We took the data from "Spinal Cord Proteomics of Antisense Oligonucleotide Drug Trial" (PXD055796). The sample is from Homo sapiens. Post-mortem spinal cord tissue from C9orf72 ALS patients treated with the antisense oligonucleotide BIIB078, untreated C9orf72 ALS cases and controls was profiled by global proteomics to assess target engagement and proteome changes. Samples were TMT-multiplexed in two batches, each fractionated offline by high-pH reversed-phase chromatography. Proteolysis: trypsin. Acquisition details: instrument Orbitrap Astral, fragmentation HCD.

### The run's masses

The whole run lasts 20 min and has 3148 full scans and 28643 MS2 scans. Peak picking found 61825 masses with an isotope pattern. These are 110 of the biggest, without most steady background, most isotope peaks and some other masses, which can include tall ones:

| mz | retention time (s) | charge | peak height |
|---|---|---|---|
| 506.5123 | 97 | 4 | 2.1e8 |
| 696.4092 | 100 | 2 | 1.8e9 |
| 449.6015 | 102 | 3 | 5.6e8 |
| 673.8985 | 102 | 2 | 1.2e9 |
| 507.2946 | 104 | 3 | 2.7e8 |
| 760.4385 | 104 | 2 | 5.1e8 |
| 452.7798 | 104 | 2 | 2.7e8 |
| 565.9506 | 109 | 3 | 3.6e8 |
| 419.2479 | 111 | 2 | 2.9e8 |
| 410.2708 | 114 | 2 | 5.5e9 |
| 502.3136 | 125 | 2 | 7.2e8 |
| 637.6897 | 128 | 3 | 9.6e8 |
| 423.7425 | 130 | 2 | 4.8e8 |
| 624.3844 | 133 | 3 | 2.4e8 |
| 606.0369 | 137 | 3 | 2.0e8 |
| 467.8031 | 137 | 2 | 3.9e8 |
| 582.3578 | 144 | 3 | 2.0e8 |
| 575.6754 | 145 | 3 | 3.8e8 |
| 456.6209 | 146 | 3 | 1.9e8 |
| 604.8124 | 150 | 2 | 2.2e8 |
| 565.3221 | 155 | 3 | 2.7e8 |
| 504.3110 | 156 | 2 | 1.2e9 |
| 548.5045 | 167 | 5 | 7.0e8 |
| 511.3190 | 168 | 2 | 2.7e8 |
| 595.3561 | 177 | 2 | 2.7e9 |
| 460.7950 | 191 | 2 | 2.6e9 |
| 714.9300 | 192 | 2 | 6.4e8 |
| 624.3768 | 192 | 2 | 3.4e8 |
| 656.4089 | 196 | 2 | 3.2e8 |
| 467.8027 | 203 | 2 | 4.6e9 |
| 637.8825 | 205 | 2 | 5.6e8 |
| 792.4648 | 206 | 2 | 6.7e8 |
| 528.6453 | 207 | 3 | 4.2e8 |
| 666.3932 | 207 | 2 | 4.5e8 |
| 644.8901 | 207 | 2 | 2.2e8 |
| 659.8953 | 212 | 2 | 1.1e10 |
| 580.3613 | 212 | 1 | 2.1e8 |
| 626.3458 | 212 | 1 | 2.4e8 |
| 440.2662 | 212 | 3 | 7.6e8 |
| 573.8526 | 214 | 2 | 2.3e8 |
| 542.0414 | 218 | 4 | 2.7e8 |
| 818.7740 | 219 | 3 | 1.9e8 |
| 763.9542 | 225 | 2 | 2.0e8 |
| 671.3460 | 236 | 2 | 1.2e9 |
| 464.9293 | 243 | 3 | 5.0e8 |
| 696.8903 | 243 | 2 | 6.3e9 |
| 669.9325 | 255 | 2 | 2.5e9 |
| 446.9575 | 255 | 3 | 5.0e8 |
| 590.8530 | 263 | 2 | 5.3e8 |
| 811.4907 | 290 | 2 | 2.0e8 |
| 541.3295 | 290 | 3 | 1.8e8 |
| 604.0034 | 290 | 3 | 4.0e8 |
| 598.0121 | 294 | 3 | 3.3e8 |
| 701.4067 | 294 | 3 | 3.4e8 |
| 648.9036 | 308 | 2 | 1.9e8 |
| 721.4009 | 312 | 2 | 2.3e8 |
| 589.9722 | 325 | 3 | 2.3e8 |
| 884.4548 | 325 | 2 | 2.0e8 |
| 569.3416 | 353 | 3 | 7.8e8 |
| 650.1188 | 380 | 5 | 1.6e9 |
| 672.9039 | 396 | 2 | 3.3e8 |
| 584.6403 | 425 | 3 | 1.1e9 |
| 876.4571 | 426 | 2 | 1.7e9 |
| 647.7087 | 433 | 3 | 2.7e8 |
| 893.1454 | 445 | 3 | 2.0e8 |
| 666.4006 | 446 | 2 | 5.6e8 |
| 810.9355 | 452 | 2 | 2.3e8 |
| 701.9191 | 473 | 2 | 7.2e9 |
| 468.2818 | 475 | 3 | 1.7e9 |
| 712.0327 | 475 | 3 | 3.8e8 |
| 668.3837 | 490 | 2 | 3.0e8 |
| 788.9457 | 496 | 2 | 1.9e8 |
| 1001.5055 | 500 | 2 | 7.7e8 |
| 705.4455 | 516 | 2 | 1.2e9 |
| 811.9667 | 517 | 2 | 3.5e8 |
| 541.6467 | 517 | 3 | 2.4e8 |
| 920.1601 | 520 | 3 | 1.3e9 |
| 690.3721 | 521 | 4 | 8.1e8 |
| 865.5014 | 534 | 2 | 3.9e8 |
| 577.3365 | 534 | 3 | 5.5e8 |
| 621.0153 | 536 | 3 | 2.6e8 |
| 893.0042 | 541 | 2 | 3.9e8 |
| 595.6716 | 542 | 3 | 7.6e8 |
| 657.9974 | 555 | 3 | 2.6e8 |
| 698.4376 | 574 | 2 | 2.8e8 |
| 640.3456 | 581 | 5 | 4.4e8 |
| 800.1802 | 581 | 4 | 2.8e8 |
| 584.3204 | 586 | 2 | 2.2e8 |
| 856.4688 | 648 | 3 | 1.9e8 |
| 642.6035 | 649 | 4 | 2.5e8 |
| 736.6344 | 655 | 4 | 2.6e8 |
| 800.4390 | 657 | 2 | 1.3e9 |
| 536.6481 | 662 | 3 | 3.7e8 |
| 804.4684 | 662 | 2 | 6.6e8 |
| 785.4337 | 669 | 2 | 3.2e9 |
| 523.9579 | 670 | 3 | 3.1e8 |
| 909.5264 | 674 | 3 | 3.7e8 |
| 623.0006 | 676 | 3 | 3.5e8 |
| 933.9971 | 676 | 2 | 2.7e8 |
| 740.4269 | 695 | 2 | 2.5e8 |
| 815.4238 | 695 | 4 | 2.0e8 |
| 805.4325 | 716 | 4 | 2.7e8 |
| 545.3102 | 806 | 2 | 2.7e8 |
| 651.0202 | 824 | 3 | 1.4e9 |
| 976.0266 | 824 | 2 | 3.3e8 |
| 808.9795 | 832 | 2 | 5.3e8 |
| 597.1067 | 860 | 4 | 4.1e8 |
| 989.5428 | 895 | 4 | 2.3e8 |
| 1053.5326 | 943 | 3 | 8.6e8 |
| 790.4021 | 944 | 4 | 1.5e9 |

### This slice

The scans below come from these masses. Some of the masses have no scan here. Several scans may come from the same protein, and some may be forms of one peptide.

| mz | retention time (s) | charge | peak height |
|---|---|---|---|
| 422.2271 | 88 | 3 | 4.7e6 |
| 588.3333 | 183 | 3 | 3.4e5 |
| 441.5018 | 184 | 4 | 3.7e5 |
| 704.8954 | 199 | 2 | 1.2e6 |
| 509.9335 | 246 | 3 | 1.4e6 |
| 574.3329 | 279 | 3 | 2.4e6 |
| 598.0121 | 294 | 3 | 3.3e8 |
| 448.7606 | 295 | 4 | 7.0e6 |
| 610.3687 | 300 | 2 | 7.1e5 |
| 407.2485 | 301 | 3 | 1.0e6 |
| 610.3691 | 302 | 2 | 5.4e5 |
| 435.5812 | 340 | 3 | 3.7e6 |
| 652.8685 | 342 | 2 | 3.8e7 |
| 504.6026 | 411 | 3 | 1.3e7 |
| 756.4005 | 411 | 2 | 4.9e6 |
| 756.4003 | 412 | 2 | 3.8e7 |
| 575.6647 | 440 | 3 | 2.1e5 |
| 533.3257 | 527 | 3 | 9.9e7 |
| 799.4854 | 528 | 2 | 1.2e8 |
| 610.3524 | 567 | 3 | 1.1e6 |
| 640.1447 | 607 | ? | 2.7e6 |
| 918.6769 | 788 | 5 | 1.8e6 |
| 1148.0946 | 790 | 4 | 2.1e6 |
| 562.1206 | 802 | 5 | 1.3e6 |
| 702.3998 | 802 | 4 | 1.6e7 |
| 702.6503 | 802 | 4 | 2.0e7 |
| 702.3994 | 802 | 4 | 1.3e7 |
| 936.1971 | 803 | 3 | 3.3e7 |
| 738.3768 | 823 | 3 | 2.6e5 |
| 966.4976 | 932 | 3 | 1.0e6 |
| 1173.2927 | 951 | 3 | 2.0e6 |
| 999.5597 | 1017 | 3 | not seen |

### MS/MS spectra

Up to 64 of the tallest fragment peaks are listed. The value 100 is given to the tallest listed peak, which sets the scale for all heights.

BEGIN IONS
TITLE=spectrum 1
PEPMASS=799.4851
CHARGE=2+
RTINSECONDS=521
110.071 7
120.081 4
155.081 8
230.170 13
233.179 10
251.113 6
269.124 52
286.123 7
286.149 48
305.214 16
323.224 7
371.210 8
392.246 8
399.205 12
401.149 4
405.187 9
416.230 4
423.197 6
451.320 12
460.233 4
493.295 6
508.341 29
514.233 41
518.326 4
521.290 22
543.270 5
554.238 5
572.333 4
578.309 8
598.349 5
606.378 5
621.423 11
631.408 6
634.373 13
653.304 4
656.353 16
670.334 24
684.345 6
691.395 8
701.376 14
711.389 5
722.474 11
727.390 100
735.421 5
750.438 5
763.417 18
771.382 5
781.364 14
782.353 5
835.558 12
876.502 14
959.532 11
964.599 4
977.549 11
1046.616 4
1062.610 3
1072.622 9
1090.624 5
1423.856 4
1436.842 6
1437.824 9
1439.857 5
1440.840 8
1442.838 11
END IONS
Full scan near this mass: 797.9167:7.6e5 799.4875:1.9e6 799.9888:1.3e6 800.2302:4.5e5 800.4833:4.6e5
Peptide: [+304.2071]-SELELTLGK[+304.2071] (prob. 99%)
Protein: Plectin (PLEC, Q15149)
Marked peaks: 305.214 [intact tag], 392.246 [b1], 451.320 [y1], 493.295 [a2], 508.341 [y2], 521.290 [b2], 606.378 [a3], 621.423 [y3], 634.373 [b3], 722.474 [y4], 735.421 [a4], 763.417 [b4], 835.558 [y5], 876.502 [b5], 959.532 [b6-H2O], 964.599 [y6], 977.549 [b6], 1072.622 [b7-H2O], 1090.624 [b7]

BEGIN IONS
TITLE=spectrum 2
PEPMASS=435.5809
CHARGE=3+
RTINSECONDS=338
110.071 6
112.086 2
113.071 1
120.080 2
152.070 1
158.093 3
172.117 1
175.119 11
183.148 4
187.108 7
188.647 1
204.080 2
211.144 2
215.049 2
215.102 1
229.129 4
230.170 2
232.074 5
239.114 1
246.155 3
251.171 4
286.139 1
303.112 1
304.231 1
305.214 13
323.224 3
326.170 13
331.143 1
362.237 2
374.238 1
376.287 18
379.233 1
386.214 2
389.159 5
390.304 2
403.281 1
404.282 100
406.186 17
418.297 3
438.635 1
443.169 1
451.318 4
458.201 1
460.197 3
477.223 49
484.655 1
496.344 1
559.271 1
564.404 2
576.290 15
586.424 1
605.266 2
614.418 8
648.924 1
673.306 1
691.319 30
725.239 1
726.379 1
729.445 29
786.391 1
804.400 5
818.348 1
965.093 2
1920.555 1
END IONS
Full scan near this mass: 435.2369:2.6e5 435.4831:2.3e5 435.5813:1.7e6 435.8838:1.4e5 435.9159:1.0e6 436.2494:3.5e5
Peptide: [+304.2071]-VPLDVAC[+57.0215]AR (prob. 99%)
Protein: Plectin (PLEC, Q15149)
Marked peaks: 112.086 [immonium R-NH3], 158.093 [y1-NH3], 175.119 [y1], 183.148 [internal PL-CO], 187.108 [internal DV-CO], 204.080 [internal AC[+57.0215]-CO], 211.144 [internal PL], 215.102 [internal DV], 229.129 [y2-NH3], 232.074 [internal AC[+57.0215]], 239.114 [y4^2+], 246.155 [y2], 286.139 [internal DVA], 303.112 [internal AC[+57.0215]A], 305.214 [intact tag], 326.170 [internal PLD], 331.143 [internal VAC[+57.0215]], 376.287 [a1], 389.159 [y3-NH3], 404.282 [b1], 406.186 [y3], 460.197 [y4-NH3], 477.223 [y4], 576.290 [y5], 586.424 [a3], 614.418 [b3], 673.306 [y6-H2O], 691.319 [y6], 729.445 [b4], 786.391 [y7-H2O], 804.400 [y7]

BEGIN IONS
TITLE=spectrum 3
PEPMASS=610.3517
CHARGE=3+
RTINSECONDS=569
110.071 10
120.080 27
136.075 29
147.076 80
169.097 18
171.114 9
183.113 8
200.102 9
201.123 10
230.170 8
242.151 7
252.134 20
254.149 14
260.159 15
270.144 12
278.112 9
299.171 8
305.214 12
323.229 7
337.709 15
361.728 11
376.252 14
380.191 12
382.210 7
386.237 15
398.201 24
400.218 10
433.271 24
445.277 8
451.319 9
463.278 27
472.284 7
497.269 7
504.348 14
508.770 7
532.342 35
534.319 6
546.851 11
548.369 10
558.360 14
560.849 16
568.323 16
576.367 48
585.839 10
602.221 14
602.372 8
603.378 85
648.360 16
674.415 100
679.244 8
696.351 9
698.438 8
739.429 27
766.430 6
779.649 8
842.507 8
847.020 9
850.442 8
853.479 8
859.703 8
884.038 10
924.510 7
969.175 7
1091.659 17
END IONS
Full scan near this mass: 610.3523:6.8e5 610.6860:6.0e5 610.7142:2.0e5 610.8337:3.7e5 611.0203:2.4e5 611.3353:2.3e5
Peptide: [+304.2071]-AGVAAPATQVAQVTLQ (prob. 99%)
Protein: Plectin (PLEC, Q15149)
Marked peaks: 147.076 [y1], 242.151 [y2-H2O], 252.134 [internal PAT-H2O], 260.159 [y2], 270.144 [internal PAT], 299.171 [internal QVA], 305.214 [intact tag], 376.252 [b1], 398.201 [internal PATQ], 400.218 [internal ATQV], 433.271 [b2], 497.269 [internal PATQV], 504.348 [a3], 532.342 [b3], 603.378 [b4], 674.415 [b5], 842.507 [b7]

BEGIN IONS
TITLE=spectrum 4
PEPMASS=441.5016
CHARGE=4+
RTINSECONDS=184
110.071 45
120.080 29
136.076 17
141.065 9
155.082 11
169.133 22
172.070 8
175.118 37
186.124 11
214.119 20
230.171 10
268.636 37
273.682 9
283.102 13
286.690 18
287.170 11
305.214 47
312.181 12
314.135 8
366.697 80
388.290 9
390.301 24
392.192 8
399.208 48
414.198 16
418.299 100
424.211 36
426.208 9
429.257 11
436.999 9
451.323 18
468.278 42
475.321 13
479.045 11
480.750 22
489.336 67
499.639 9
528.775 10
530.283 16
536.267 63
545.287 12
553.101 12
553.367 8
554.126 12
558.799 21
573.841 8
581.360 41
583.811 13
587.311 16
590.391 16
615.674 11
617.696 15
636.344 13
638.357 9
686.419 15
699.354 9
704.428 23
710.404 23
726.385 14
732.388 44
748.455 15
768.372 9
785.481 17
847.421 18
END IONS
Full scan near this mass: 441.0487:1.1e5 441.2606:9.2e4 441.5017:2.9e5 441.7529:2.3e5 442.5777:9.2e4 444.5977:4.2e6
Peptide: [+304.2071]-IATGGVIDPVHSHR (prob. 99%)
Protein: Plectin (PLEC, Q15149) (or a close relative)
Marked peaks: 110.071 [immonium H], 175.118 [y1], 214.119 [internal GGV], 268.636 [y4^2+], 305.214 [intact tag], 312.181 [y2], 366.697 [y6^2+], 390.301 [a1], 399.208 [y3], 418.299 [b1], 424.211 [y7^2+], 436.999 [p-H2O^4+], 480.750 [y8^2+], 489.336 [b2], 530.283 [y9^2+], 536.267 [y4], 558.799 [y10^2+], 587.311 [y11^2+], 590.391 [b3], 686.419 [b5-H2O], 704.428 [b5], 732.388 [y6], 785.481 [b6-H2O], 847.421 [y7]

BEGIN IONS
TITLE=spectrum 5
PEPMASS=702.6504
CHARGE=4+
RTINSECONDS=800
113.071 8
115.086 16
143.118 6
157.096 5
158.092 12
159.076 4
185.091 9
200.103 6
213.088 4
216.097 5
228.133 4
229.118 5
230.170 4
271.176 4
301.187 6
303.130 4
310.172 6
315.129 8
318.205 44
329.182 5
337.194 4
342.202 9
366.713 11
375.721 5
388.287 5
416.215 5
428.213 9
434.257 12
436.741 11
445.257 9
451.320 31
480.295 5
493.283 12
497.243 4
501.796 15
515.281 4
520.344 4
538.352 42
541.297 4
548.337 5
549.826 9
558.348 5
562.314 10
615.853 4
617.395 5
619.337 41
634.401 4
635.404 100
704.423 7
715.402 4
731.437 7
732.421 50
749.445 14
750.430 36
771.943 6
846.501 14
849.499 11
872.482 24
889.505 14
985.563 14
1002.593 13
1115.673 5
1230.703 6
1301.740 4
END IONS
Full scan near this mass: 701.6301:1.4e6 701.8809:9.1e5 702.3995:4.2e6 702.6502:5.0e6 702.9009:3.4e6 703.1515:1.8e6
Peptide: [+304.2071]-EQ[+0.9840]GLRLLDAQLSTGGIVDPSK[+304.2071] selected as M+1 (prob. 90%)
Protein: Plectin (PLEC, Q15149)
Marked peaks: 157.096 [internal PS-CO], 159.076 [internal TG], 185.091 [internal PS], 200.103 [internal AQ], 213.088 [internal DP], 216.097 [internal TGG], 228.133 [internal GGI], 229.118 [internal LD], 303.130 [internal STGG], 315.129 [internal DAQ], 318.205 [y3^2+], 329.182 [internal QLS], 342.202 [internal LLD], 366.713 [y4-H2O^2+], 375.721 [y4^2+], 428.213 [internal LDAQ], 434.257 [b1], 436.741 [b5-NH3^2+], 445.257 [b5^2+], 451.320 [y1], 493.283 [b6-NH3^2+], 501.796 [b6^2+], 520.344 [y2-H2O], 538.352 [y2], 549.826 [b7-NH3^2+], 615.853 [b8^2+], 617.395 [y3-H2O], 635.404 [y3], 715.402 [b10^2+], 732.421 [y4-H2O], 750.430 [y4], 771.943 [b11^2+], 849.499 [y5], 872.482 [b5-NH3], 889.505 [b5], 985.563 [b6-NH3], 1002.593 [b6], 1115.673 [b7], 1230.703 [b8], 1301.740 [b9]

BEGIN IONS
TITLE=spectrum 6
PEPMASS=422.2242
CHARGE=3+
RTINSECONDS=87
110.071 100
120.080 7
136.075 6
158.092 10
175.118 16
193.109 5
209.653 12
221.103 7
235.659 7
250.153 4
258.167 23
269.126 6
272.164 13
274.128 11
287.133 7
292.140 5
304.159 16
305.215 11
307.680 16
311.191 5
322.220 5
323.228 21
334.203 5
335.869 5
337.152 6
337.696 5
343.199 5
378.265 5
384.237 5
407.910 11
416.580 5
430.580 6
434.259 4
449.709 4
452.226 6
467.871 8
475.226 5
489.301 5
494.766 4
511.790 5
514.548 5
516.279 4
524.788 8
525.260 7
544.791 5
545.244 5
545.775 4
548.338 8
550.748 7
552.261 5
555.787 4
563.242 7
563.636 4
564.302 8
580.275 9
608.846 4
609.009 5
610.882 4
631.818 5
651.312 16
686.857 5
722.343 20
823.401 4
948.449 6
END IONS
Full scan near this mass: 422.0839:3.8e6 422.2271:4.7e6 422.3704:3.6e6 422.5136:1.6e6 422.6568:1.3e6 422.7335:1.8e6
Peptide: [+304.2071]-HTAAFEER (prob. 99%)
Protein: Plectin (PLEC, Q15149)
Marked peaks: 110.071 [immonium H], 120.080 [immonium F], 158.092 [y1-NH3], 175.118 [y1], 272.164 [b2^2+], 287.133 [y2-NH3], 304.159 [y2], 305.215 [intact tag], 307.680 [b3^2+], 343.199 [b4^2+], 545.775 [b7^2+], 563.242 [y4-NH3], 580.275 [y4], 651.312 [y5], 722.343 [y6], 823.401 [y7]

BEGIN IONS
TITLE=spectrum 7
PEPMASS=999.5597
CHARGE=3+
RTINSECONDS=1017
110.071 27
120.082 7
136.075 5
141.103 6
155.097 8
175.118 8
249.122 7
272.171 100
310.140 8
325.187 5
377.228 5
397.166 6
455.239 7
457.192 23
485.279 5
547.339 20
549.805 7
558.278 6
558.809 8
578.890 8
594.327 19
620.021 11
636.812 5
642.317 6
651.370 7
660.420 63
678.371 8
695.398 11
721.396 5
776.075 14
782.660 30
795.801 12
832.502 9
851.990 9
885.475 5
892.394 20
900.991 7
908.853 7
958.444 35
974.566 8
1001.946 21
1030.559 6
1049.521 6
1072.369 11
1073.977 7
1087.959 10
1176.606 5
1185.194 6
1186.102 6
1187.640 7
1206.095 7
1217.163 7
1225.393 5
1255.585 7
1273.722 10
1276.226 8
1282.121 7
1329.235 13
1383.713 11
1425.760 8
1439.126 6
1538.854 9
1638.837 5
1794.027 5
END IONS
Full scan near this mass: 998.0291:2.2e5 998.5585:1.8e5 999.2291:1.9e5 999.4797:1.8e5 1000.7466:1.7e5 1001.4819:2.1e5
Peptide: [+304.2071]-ELIPTEEALRLLDAQLATGGIVDPR selected as M+2 (prob. 70%); or [+304.2071]-ELIPTEEALRLLDAQ[+0.9840]LATGGIVDPR selected as M+1 (prob. 10%)
Protein: Plectin (PLEC, Q15149), if the peptide is right
Marked peaks under the best match: 175.118 [y1], 272.171 [y2], 457.192 [internal PTEE], 547.339 [b2], 660.420 [b3], 885.475 [y9], 1187.640 [b8], 1425.760 [y14], 1538.854 [y15]

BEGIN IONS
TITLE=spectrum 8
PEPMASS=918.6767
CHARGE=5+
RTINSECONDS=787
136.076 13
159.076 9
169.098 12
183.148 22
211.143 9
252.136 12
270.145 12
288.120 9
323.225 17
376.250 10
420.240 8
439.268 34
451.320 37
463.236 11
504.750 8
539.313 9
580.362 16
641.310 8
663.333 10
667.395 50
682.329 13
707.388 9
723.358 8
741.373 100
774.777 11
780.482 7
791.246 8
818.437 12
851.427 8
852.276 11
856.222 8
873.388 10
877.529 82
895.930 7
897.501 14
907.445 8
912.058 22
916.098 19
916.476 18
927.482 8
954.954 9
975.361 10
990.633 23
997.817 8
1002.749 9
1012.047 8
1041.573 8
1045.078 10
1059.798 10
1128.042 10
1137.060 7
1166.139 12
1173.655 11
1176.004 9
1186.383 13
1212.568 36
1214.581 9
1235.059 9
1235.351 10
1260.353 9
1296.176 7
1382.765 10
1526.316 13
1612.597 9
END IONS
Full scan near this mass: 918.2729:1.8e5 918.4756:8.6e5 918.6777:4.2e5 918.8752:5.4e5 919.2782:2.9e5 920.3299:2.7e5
Peptide: [+304.2071]-AYSDPSTGEPATYGELQQRC[+57.0215]RPDQ[+0.9840]LTGLSLLPLSEK[+304.2071] selected as M+2 (prob. 25%); or [+304.2071]-AYSDPSTGEPATYGELQ[+0.9840]QRC[+57.0215]RPDQLTGLSLLPLSEK[+304.2071] selected as M+2 (prob. 25%); or [+304.2071]-AYSDPSTGEPATYGELQQ[+0.9840]RC[+57.0215]RPDQLTGLSLLPLSEK[+304.2071] selected as M+2 (prob. 25%); or [+304.2071]-AYSDPSTGEPATYGELQQRC[+57.0215]RPDQLTGLSLLPLSEK[+304.2071] selected as M+3 (prob. 15%)
Protein: Plectin (PLEC, Q15149)
Marked peaks under the best match: 136.076 [immonium Y], 159.076 [internal TG], 169.098 [internal PA], 183.148 [internal LP-CO], 211.143 [internal LP], 252.136 [internal PAT-H2O], 270.145 [internal PAT], 288.120 [internal TGE], 376.250 [b1], 439.268 [y5^2+], 451.320 [y1], 539.313 [b2], 580.362 [y2], 667.395 [y3], 723.358 [b4-H2O], 741.373 [b4], 780.482 [y4], 877.529 [y5], 907.445 [b6-H2O], 1212.568 [b9]

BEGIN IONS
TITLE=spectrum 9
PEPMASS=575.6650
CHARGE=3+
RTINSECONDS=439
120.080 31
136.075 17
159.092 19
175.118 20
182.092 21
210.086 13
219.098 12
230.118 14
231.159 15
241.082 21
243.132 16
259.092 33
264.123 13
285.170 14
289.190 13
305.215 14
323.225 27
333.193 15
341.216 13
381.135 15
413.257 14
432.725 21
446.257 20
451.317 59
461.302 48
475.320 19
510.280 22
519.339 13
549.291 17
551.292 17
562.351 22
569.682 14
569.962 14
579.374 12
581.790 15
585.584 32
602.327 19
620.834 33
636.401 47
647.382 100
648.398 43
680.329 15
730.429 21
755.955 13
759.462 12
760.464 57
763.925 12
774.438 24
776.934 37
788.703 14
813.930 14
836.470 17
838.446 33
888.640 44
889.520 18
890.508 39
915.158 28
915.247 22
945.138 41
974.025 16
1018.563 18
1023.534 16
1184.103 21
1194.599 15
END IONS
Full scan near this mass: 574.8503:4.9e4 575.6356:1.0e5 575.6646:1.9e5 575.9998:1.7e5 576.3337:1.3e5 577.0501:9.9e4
Peptide: [+304.2071]-GVWLEEAGQK[+304.2071] (prob. 99%)
Protein: Plectin (PLEC, Q15149)
Marked peaks: 159.092 [immonium W], 305.215 [intact tag], 451.317 [y1], 461.302 [b2], 562.351 [y2-NH3], 579.374 [y2], 636.401 [y3], 647.382 [b3], 760.464 [b4], 836.470 [y5], 889.520 [b5], 1018.563 [b6]

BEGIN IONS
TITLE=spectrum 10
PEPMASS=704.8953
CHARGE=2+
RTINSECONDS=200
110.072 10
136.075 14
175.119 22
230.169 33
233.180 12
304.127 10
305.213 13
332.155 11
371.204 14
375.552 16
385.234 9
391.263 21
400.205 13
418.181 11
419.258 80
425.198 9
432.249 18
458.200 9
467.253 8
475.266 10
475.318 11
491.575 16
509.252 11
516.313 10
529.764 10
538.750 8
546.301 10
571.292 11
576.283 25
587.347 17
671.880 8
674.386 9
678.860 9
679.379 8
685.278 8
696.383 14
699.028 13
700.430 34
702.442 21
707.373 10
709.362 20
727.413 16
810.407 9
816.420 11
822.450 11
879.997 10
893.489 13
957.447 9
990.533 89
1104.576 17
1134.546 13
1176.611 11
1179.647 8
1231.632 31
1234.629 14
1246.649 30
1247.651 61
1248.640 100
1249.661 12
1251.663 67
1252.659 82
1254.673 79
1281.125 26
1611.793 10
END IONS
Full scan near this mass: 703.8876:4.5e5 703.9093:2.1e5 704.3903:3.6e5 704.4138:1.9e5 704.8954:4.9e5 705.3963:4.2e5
Peptide: [+304.2071]-NPALYASNVR (prob. 99%)
Protein: Lysophosphatidylcholine acyltransferase 1 (LPCAT1, Q8NF37)
Marked peaks: 136.075 [immonium Y], 175.119 [y1], 305.213 [intact tag], 371.204 [y3-NH3], 391.263 [a1], 419.258 [b1], 475.266 [y4], 516.313 [b2], 546.301 [y5], 587.347 [b3], 696.383 [p-NH3^2+], 700.430 [b4], 709.362 [y6], 822.450 [y7], 893.489 [y8], 990.533 [y9]

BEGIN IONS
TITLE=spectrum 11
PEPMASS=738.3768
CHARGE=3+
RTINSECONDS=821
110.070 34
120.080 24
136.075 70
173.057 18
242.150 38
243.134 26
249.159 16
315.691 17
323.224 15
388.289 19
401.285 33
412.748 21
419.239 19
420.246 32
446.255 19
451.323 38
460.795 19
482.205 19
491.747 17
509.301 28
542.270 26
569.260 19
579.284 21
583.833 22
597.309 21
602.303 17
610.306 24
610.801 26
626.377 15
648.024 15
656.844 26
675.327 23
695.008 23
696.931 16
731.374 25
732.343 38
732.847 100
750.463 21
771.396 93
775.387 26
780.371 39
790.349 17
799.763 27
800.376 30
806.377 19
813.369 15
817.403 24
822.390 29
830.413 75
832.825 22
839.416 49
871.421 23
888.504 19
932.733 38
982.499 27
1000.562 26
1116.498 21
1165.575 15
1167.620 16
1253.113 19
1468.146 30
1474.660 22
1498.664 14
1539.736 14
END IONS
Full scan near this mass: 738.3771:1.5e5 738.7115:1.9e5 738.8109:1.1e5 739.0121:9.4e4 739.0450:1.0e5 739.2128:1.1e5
Peptide: [+304.2071]-GFFDPNTHENLTYLQL (prob. 85%)
Protein: Plectin (PLEC, Q15149) (or a close relative)
Marked peaks: 110.070 [immonium H], 120.080 [immonium F], 136.075 [immonium Y], 242.150 [y2-H2O], 243.134 [y2-NH3], 509.301 [b2], 610.801 [b8^2+], 675.327 [b9^2+], 732.343 [b10^2+], 771.396 [b4], 780.371 [b11-NH3^2+], 830.413 [b12-H2O^2+], 839.416 [b12^2+], 982.499 [b6], 1539.736 [y13-H2O]

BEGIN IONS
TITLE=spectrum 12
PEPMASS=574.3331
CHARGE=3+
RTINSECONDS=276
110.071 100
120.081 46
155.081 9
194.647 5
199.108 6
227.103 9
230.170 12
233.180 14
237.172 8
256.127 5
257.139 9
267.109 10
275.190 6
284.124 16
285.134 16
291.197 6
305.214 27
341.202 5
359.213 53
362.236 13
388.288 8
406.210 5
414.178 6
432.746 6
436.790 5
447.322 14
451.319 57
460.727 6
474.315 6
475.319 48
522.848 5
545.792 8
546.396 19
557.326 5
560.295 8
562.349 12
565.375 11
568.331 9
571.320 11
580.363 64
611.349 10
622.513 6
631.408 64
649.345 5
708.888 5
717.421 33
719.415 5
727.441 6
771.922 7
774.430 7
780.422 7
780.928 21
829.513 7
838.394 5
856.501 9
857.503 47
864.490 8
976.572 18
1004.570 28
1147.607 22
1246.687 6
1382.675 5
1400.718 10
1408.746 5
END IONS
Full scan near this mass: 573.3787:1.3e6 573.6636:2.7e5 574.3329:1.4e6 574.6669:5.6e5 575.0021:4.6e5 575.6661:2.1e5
Peptide: [+304.2071]-GLVGPEFHEK[+304.2071] (prob. 99%)
Protein: Plectin (PLEC, Q15149)
Marked peaks: 110.071 [immonium H], 120.081 [immonium F], 155.081 [internal GP], 199.108 [internal PE-CO], 227.103 [internal PE], 257.139 [internal FH-CO], 267.109 [internal HE], 284.124 [internal GPE], 285.134 [internal FH], 305.214 [intact tag], 359.213 [y3^2+], 362.236 [b1], 414.178 [internal EFH], 432.746 [y4^2+], 447.322 [a2], 451.319 [y1], 475.319 [b2], 545.792 [y6^2+], 546.396 [a3], 562.349 [y2-H2O], 568.331 [p-H2O^3+], 571.320 [b8^2+], 580.363 [y2], 631.408 [b4], 717.421 [y3], 829.513 [a6], 857.503 [b6], 864.490 [y4], 976.572 [a7], 1004.570 [b7], 1147.607 [y7], 1246.687 [y8]

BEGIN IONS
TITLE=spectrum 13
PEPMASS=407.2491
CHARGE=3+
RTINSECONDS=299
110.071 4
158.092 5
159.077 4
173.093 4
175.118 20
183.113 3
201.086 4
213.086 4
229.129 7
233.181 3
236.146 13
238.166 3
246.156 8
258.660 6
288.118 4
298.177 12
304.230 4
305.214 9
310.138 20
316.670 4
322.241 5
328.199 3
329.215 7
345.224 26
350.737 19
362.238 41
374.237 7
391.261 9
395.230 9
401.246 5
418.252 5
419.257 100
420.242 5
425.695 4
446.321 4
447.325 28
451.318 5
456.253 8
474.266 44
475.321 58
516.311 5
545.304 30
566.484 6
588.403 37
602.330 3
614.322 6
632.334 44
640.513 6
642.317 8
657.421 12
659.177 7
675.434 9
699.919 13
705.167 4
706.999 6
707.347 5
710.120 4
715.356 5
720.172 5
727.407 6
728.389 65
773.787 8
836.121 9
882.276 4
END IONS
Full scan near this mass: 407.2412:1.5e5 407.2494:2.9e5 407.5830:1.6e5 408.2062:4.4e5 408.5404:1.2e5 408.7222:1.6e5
Peptide: [+304.2071]-GLLSAEVAR (prob. 99%)
Protein: Plectin (PLEC, Q15149)
Marked peaks: 158.092 [y1-NH3], 159.077 [internal SA], 173.093 [internal AE-CO], 175.118 [y1], 201.086 [internal AE], 229.129 [y2-NH3], 246.156 [y2], 288.118 [internal SAE], 305.214 [intact tag], 316.670 [y6^2+], 328.199 [y3-NH3], 345.224 [y3], 362.238 [b1], 401.246 [p-H2O^3+], 447.325 [a2], 456.253 [y4-H2O], 474.266 [y4], 475.321 [b2], 545.304 [y5], 588.403 [b3], 614.322 [y6-H2O], 632.334 [y6], 657.421 [b4-H2O], 675.434 [b4], 727.407 [y7-H2O], 728.389 [y7-NH3]

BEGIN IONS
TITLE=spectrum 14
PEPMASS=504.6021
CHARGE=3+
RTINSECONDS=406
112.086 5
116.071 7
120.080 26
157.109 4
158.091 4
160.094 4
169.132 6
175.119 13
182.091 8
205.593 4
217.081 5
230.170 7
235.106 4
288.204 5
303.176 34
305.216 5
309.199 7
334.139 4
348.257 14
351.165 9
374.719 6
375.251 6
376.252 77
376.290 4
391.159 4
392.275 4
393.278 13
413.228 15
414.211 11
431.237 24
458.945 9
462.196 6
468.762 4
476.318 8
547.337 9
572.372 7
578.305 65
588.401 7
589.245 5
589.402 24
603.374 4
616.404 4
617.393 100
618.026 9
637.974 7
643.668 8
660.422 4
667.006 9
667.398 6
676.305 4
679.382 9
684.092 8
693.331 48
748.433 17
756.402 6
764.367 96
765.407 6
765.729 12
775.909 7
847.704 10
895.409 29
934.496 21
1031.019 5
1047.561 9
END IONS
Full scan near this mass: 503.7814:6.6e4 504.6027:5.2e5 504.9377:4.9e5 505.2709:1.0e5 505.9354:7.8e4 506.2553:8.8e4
Peptide: [+304.2071]-AQLMADFQAGR (prob. 99%)
Protein: Plectin (PLEC, Q15149)
Marked peaks: 112.086 [immonium R-NH3], 120.080 [immonium F], 157.109 [y1-H2O], 158.091 [y1-NH3], 175.119 [y1], 303.176 [y3], 305.216 [intact tag], 334.139 [internal ADF], 348.257 [a1], 376.252 [b1], 391.159 [internal DFQ], 413.228 [y4-H2O], 414.211 [y4-NH3], 431.237 [y4], 462.196 [internal ADFQ], 476.318 [a2], 578.305 [y5], 589.402 [a3], 617.393 [b3], 676.305 [y6-NH3], 693.331 [y6], 748.433 [b4], 756.402 [p^2+], 764.367 [y7], 895.409 [y8], 934.496 [b6]

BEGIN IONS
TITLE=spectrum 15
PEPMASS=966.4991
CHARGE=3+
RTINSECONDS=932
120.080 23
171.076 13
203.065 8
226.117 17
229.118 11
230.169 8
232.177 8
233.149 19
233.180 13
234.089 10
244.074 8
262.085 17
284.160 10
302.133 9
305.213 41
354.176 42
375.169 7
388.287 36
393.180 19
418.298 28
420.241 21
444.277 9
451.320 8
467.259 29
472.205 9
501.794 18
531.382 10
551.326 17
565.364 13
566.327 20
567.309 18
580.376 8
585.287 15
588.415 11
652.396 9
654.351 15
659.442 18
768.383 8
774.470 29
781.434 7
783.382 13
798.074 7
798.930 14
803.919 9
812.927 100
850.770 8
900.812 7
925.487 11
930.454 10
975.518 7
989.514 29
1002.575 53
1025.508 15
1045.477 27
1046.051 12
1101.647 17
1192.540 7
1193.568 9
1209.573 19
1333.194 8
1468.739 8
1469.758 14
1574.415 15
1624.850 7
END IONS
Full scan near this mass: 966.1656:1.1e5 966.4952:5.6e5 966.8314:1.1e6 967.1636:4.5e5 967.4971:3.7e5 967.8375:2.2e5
Peptide: [+304.2071]-DFSEFDFK[+304.2071]PQQLVSDIC[+57.0215]TI (prob. 99%)
Protein: Ubiquitin conjugation factor E4 A (UBE4A, Q14139)
Marked peaks: 120.080 [immonium F], 233.149 [y2], 302.133 [internal VSD], 305.213 [intact tag], 354.176 [internal PQQ], 375.169 [y3-H2O], 393.180 [y3], 420.241 [b1], 467.259 [internal PQQL], 566.327 [internal PQQLV], 567.309 [b2], 783.382 [b4], 803.919 [b8-H2O^2+], 812.927 [b8^2+], 925.487 [b10^2+], 930.454 [b5], 975.518 [y14-H2O^2+], 989.514 [b11^2+], 1045.477 [b6], 1046.051 [b12^2+], 1192.540 [b7], 1624.850 [b8]

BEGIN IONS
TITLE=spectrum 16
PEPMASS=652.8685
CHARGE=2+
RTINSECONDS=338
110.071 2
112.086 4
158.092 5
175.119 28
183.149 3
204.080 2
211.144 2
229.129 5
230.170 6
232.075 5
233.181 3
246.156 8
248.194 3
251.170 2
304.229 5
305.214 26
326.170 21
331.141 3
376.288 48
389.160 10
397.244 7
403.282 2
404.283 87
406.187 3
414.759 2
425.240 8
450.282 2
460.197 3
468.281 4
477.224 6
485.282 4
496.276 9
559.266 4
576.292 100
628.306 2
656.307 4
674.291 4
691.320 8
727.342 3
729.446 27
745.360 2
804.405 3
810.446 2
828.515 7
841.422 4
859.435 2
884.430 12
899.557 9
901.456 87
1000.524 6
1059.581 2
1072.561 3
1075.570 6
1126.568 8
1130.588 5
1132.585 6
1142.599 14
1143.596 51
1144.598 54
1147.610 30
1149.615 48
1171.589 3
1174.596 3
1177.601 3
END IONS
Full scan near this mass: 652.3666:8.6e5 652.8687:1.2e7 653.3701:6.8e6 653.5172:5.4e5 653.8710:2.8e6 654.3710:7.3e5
The same neutral mass as scan 2, at another charge and at about the same time. The peaks in common include scan 2's b4, y1, y2, y3, y4, y5, y6 and y7.
Peptide: [+304.2071]-VPLDVAC[+57.0215]AR (prob. 99%)
Protein: Plectin (PLEC, Q15149)
Marked peaks: 112.086 [immonium R-NH3], 158.092 [y1-NH3], 175.119 [y1], 183.149 [internal PL-CO], 204.080 [internal AC[+57.0215]-CO], 211.144 [internal PL], 229.129 [y2-NH3], 232.075 [internal AC[+57.0215]], 246.156 [y2], 305.214 [intact tag], 326.170 [internal PLD], 331.141 [internal VAC[+57.0215]], 376.288 [a1], 389.160 [y3-NH3], 404.283 [b1], 406.187 [y3], 425.240 [internal PLDV], 460.197 [y4-NH3], 477.224 [y4], 496.276 [internal PLDVA], 559.266 [y5-NH3], 576.292 [y5], 656.307 [internal PLDVAC[+57.0215]], 674.291 [y6-NH3], 691.320 [y6], 729.446 [b4], 804.405 [y7], 828.515 [b5], 884.430 [y8-NH3], 899.557 [b6], 901.456 [y8], 1059.581 [b7]

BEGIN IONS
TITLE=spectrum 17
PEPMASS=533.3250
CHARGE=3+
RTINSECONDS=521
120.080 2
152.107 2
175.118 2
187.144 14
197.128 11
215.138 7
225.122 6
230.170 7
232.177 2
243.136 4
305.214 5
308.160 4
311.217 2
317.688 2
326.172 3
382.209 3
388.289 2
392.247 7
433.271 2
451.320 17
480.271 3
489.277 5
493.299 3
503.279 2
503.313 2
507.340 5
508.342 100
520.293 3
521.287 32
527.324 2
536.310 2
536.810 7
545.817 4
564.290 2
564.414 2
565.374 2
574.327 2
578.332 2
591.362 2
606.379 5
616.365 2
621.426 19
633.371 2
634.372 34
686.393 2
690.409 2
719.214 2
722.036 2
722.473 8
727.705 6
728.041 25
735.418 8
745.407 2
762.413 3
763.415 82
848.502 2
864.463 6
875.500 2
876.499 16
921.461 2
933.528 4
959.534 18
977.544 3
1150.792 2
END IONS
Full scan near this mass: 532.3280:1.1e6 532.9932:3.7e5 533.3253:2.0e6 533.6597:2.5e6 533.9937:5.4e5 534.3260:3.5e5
The same neutral mass as scan 1, at another charge and at about the same time. Recurring here: scan 1's b3, b4, b5, b6, y1, y2, y3 and y4.
Peptide: [+304.2071]-SELELTLGK[+304.2071] (prob. 99%)
Protein: Plectin (PLEC, Q15149)
Marked peaks: 187.144 [internal LT-CO], 197.128 [internal LT-H2O], 215.138 [internal LT], 225.122 [internal EL-H2O], 243.136 [internal EL], 305.214 [intact tag], 311.217 [y3^2+], 392.247 [b1], 451.320 [y1], 493.299 [a2], 503.279 [b2-H2O], 508.342 [y2], 521.287 [b2], 527.324 [p-H2O^3+], 606.379 [a3], 616.365 [b3-H2O], 621.426 [y3], 634.372 [b3], 722.473 [y4], 735.418 [a4], 745.407 [b4-H2O], 763.415 [b4], 848.502 [a5], 876.499 [b5], 959.534 [b6-H2O], 977.544 [b6]

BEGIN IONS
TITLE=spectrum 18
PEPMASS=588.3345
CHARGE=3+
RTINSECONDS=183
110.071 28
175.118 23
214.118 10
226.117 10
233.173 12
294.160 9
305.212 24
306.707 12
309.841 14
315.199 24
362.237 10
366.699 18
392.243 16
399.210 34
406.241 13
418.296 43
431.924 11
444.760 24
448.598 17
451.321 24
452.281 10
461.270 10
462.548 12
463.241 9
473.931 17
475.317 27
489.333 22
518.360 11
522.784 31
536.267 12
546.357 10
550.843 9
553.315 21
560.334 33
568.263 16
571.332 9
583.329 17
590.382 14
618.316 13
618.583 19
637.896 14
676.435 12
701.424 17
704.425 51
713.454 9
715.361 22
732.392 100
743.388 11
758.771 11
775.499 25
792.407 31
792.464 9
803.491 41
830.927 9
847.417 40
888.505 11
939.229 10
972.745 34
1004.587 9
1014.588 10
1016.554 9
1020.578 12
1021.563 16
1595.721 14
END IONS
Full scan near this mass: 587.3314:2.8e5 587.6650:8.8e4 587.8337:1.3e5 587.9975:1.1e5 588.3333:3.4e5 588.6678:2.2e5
The same neutral mass as scan 4, at another charge and at about the same time. The peaks in common include that scan's b3, b5, y1, y3, y4, y6, y6^2+ and y7.
Peptide: [+304.2071]-IATGGVIDPVHSHR (prob. 99%)
Protein: Plectin (PLEC, Q15149) (or a close relative)
Marked peaks: 110.071 [immonium H], 175.118 [y1], 214.118 [internal GGV], 305.212 [intact tag], 366.699 [y6^2+], 399.210 [y3], 418.296 [b1], 489.333 [b2], 536.267 [y4], 590.382 [b3], 618.316 [y5-NH3], 704.425 [b5], 715.361 [y6-NH3], 732.392 [y6], 775.499 [a6], 803.491 [b6], 847.417 [y7]

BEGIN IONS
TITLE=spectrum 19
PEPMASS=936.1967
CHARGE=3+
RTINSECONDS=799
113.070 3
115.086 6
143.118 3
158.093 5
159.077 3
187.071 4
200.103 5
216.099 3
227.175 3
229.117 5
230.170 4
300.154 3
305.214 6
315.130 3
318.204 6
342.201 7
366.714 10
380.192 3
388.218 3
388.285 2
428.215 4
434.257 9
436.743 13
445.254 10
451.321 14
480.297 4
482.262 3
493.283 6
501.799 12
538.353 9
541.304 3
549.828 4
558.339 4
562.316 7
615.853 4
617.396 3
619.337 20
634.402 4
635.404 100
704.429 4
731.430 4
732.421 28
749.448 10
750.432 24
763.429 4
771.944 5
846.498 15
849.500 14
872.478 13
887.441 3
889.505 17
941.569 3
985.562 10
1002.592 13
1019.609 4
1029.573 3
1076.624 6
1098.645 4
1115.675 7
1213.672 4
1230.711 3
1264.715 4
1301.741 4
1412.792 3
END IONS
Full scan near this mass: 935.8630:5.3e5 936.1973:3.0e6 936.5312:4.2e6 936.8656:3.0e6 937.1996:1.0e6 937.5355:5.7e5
Peptide: [+304.2071]-EQGLR[+0.9840]LLDAQLSTGGIVDPSK[+304.2071] (prob. 90%)
Protein: Plectin (PLEC, Q15149)
Marked peaks: 159.077 [internal TG], 187.071 [internal DA], 200.103 [internal AQ], 216.099 [internal TGG], 227.175 [internal LL], 229.117 [internal LD], 300.154 [internal LDA], 305.214 [intact tag], 315.130 [internal DAQ], 318.204 [y3^2+], 342.201 [internal LLD], 366.714 [y4-H2O^2+], 428.215 [internal LDAQ], 434.257 [b1], 436.743 [b5-NH3^2+], 445.254 [b5^2+], 451.321 [y1], 493.283 [b6-NH3^2+], 501.799 [b6^2+], 538.353 [y2], 549.828 [b7-NH3^2+], 558.339 [b7^2+], 562.316 [b2], 615.853 [b8^2+], 617.396 [y3-H2O], 619.337 [b3], 635.404 [y3], 704.429 [a4], 732.421 [b4], 750.432 [y4], 763.429 [b11-NH3^2+], 771.944 [b11^2+], 849.500 [y5], 872.478 [b5-NH3], 889.505 [b5], 985.562 [b6-NH3], 1002.592 [b6], 1019.609 [y7], 1029.573 [y17-NH3^2+], 1076.624 [y8], 1098.645 [b7-NH3], 1115.675 [b7], 1213.672 [b8-NH3], 1230.711 [b8], 1264.715 [y10], 1301.741 [b9]

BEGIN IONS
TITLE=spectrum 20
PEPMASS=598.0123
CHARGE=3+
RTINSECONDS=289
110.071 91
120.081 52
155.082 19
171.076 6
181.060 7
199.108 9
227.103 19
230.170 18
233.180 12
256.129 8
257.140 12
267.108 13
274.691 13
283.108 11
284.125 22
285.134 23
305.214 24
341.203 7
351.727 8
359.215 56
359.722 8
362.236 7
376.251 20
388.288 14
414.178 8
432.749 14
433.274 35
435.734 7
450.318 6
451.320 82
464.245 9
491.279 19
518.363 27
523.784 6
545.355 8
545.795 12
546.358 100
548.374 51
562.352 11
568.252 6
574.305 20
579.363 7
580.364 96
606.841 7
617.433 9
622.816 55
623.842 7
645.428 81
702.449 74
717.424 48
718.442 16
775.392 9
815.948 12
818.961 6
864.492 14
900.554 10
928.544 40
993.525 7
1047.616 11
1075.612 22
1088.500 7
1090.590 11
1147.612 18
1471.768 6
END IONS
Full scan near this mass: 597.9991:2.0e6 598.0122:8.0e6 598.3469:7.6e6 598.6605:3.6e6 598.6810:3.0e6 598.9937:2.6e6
Relative to scan 12, this peptide measures about 71.04 Da heavier. Recurring here: scan 12's y1, y2, y3, y3^2+, y4, y4^2+, y6^2+ and y7. Shifted by that mass: that scan's b1 to 433.274 (b2 here), b2 to 546.358 (b3 here), b4 to 702.449 (b5 here), b6 to 928.544 (b7 here), b7 to 1075.612 (b8 here).
Peptide: [+304.2071]-AGLVGPEFHEK[+304.2071] (prob. 99%)
Protein: Plectin (PLEC, Q15149)
Marked peaks: 110.071 [immonium H], 120.081 [immonium F], 155.082 [internal GP], 199.108 [internal PE-CO], 227.103 [internal PE], 257.140 [internal FH-CO], 267.108 [internal HE], 284.125 [internal GPE], 285.134 [internal FH], 305.214 [intact tag], 359.215 [y3^2+], 376.251 [b1], 414.178 [internal EFH], 432.749 [y4^2+], 433.274 [b2], 451.320 [y1], 518.363 [a3], 545.795 [y6^2+], 546.358 [b3], 562.352 [y2-H2O], 574.305 [y7^2+], 580.364 [y2], 606.841 [b9^2+], 617.433 [a4], 623.842 [y8^2+], 645.428 [b4], 702.449 [b5], 717.424 [y3], 864.492 [y4], 900.554 [a7], 928.544 [b7], 993.525 [y5], 1047.616 [a8], 1075.612 [b8], 1090.590 [y6], 1147.612 [y7]

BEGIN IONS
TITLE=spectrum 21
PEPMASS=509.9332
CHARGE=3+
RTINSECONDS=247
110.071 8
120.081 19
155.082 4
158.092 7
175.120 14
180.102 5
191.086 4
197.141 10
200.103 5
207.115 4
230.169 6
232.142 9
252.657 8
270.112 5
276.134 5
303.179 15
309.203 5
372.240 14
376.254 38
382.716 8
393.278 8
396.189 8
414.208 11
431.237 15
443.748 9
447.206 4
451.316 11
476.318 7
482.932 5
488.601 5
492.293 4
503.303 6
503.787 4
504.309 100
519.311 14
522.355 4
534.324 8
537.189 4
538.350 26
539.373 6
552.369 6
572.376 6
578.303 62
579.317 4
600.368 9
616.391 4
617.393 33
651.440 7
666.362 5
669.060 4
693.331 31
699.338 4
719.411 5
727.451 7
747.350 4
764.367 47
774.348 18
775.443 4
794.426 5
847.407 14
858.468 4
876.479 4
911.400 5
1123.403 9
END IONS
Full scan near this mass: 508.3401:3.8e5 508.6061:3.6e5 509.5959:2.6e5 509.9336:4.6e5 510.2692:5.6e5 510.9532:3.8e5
Relative to scan 14, the neutral mass is about 15.99 Da heavier. Recurring here: scan 14's b1, b3, y1, y3, y4, y5, y6 and y7. Moved by the same mass: that scan's y8 to 911.400.
Peptide: [+304.2071]-AQLM[+15.9949]ADFQAGR (prob. 99%)
Protein: Plectin (PLEC, Q15149)
Marked peaks: 120.081 [immonium F], 158.092 [y1-NH3], 175.120 [y1], 200.103 [internal QA], 232.142 [y2], 276.134 [internal FQ], 303.179 [y3], 376.254 [b1], 414.208 [y4-NH3], 431.237 [y4], 447.206 [y8-H2O^2+], 476.318 [a2], 488.601 [p-CH4SO^3+], 504.309 [b2], 578.303 [y5], 600.368 [b3-NH3], 617.393 [b3], 693.331 [y6], 747.350 [y7-NH3], 764.367 [y7], 847.407 [y8-CH4SO], 911.400 [y8]

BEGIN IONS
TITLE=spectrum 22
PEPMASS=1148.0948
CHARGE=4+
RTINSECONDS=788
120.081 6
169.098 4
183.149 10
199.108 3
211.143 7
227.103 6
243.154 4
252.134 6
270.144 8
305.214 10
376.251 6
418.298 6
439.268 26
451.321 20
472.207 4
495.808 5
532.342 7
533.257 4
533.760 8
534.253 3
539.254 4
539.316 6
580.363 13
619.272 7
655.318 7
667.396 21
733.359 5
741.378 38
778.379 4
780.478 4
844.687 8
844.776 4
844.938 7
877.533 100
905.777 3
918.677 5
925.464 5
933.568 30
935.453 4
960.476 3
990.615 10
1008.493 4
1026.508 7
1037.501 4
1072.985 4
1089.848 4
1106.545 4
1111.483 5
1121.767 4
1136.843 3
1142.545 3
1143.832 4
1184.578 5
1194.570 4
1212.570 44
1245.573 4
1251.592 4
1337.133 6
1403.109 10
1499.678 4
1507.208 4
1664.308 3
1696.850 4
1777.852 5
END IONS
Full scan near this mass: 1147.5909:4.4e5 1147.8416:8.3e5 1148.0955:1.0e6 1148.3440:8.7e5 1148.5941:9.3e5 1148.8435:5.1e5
Peptide: [+304.2071]-AYSDPSTGEPATYGELQ[+0.9840]QRC[+57.0215]RPDQLTGLSLLPLSEK[+304.2071] selected as M+2 (prob. 40%); or [+304.2071]-AYSDPSTGEPATYGELQQ[+0.9840]RC[+57.0215]RPDQLTGLSLLPLSEK[+304.2071] selected as M+2 (prob. 40%); or [+304.2071]-AYSDPSTGEPATYGELQQRC[+57.0215]RPDQ[+0.9840]LTGLSLLPLSEK[+304.2071] selected as M+2 (prob. 5%)
Protein: Plectin (PLEC, Q15149)
Marked peaks under the best match: 169.098 [internal PA], 183.149 [internal LP-CO], 199.108 [internal EP-CO], 211.143 [internal LP], 227.103 [internal EP], 252.134 [internal PAT-H2O], 270.144 [internal PAT], 305.214 [intact tag], 376.251 [b1], 439.268 [y5^2+], 451.321 [y1], 472.207 [internal PSTGE], 495.808 [y6^2+], 539.316 [b2], 580.363 [y2], 619.272 [internal PATYGE], 667.396 [y3], 741.378 [b4], 780.478 [y4], 877.533 [y5], 925.464 [b6], 990.615 [y6], 1008.493 [b7-H2O], 1026.508 [b7], 1184.578 [a9], 1194.570 [b9-H2O], 1212.570 [b9], 1337.133 [b21^2+], 1507.208 [b24^2+]

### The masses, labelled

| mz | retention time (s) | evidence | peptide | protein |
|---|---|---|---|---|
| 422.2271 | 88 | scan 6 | [+304.2071]-HTAAFEER | PLEC |
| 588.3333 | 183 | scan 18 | [+304.2071]-IATGGVIDPVHSHR | PLEC (or a close relative) |
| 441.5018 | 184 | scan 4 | [+304.2071]-IATGGVIDPVHSHR | PLEC (or a close relative) |
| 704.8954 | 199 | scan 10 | [+304.2071]-NPALYASNVR | LPCAT1 |
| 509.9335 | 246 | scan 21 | [+304.2071]-AQLM[+15.9949]ADFQAGR | PLEC |
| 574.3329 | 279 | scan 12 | [+304.2071]-GLVGPEFHEK[+304.2071] | PLEC |
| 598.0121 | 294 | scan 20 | [+304.2071]-AGLVGPEFHEK[+304.2071] | PLEC |
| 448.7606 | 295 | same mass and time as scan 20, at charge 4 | [+304.2071]-AGLVGPEFHEK[+304.2071] | PLEC |
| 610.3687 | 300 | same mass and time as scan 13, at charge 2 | [+304.2071]-GLLSAEVAR | PLEC |
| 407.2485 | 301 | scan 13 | [+304.2071]-GLLSAEVAR | PLEC |
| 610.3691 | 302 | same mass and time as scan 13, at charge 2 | [+304.2071]-GLLSAEVAR | PLEC |
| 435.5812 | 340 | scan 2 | [+304.2071]-VPLDVAC[+57.0215]AR | PLEC |
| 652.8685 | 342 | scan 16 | [+304.2071]-VPLDVAC[+57.0215]AR | PLEC |
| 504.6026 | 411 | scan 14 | [+304.2071]-AQLMADFQAGR | PLEC |
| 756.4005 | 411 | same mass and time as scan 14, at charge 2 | [+304.2071]-AQLMADFQAGR | PLEC |
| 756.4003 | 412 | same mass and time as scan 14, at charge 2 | [+304.2071]-AQLMADFQAGR | PLEC |
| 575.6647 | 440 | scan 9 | [+304.2071]-GVWLEEAGQK[+304.2071] | PLEC |
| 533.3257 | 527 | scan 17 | [+304.2071]-SELELTLGK[+304.2071] | PLEC |
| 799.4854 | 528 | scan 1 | [+304.2071]-SELELTLGK[+304.2071] | PLEC |
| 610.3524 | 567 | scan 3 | [+304.2071]-AGVAAPATQVAQVTLQ | PLEC |
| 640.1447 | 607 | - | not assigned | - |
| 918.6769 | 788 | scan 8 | [+304.2071]-AYSDPSTGEPATYGELQQRC[+57.0215]RPDQ[+0.9840]LTGLSLLPLSEK[+304.2071] selected as M+2 (uncertain) | PLEC |
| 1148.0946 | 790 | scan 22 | [+304.2071]-AYSDPSTGEPATYGELQ[+0.9840]QRC[+57.0215]RPDQLTGLSLLPLSEK[+304.2071] selected as M+2 (uncertain) | PLEC |
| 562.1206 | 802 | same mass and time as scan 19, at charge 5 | [+304.2071]-EQGLR[+0.9840]LLDAQLSTGGIVDPSK[+304.2071] | PLEC |
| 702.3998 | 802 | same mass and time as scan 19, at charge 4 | [+304.2071]-EQGLR[+0.9840]LLDAQLSTGGIVDPSK[+304.2071] | PLEC |
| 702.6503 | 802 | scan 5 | [+304.2071]-EQ[+0.9840]GLRLLDAQLSTGGIVDPSK[+304.2071] selected as M+1 | PLEC |
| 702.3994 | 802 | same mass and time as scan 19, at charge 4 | [+304.2071]-EQGLR[+0.9840]LLDAQLSTGGIVDPSK[+304.2071] | PLEC |
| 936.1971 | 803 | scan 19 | [+304.2071]-EQGLR[+0.9840]LLDAQLSTGGIVDPSK[+304.2071] | PLEC |
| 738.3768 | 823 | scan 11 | [+304.2071]-GFFDPNTHENLTYLQL | PLEC (or a close relative) |
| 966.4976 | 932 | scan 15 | [+304.2071]-DFSEFDFK[+304.2071]PQQLVSDIC[+57.0215]TI | UBE4A |
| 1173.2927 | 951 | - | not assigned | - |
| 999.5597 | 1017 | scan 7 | [+304.2071]-ELIPTEEALRLLDAQLATGGIVDPR selected as M+2 (uncertain) | PLEC, if the peptide is right |

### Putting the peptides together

- Scans 1, 2, 3, 4, 5, 6, 8, 9, 11, 12, 13, 14, 16, 17, 18, 19, 20, 21 and 22: 13 peptides of Plectin (PLEC, Q15149). These scans cover residues 435-442, 631-646, 1202-1210, 2947-2960, 2989-3004, 3165-3174, 3221-3231, 3265-3285, 3289-3297, 3317-3352, 3739-3749 and 3850-3858 of its 4684 residues. 2 of the peptides could also come from a close relative. Scan 7 may belong here too.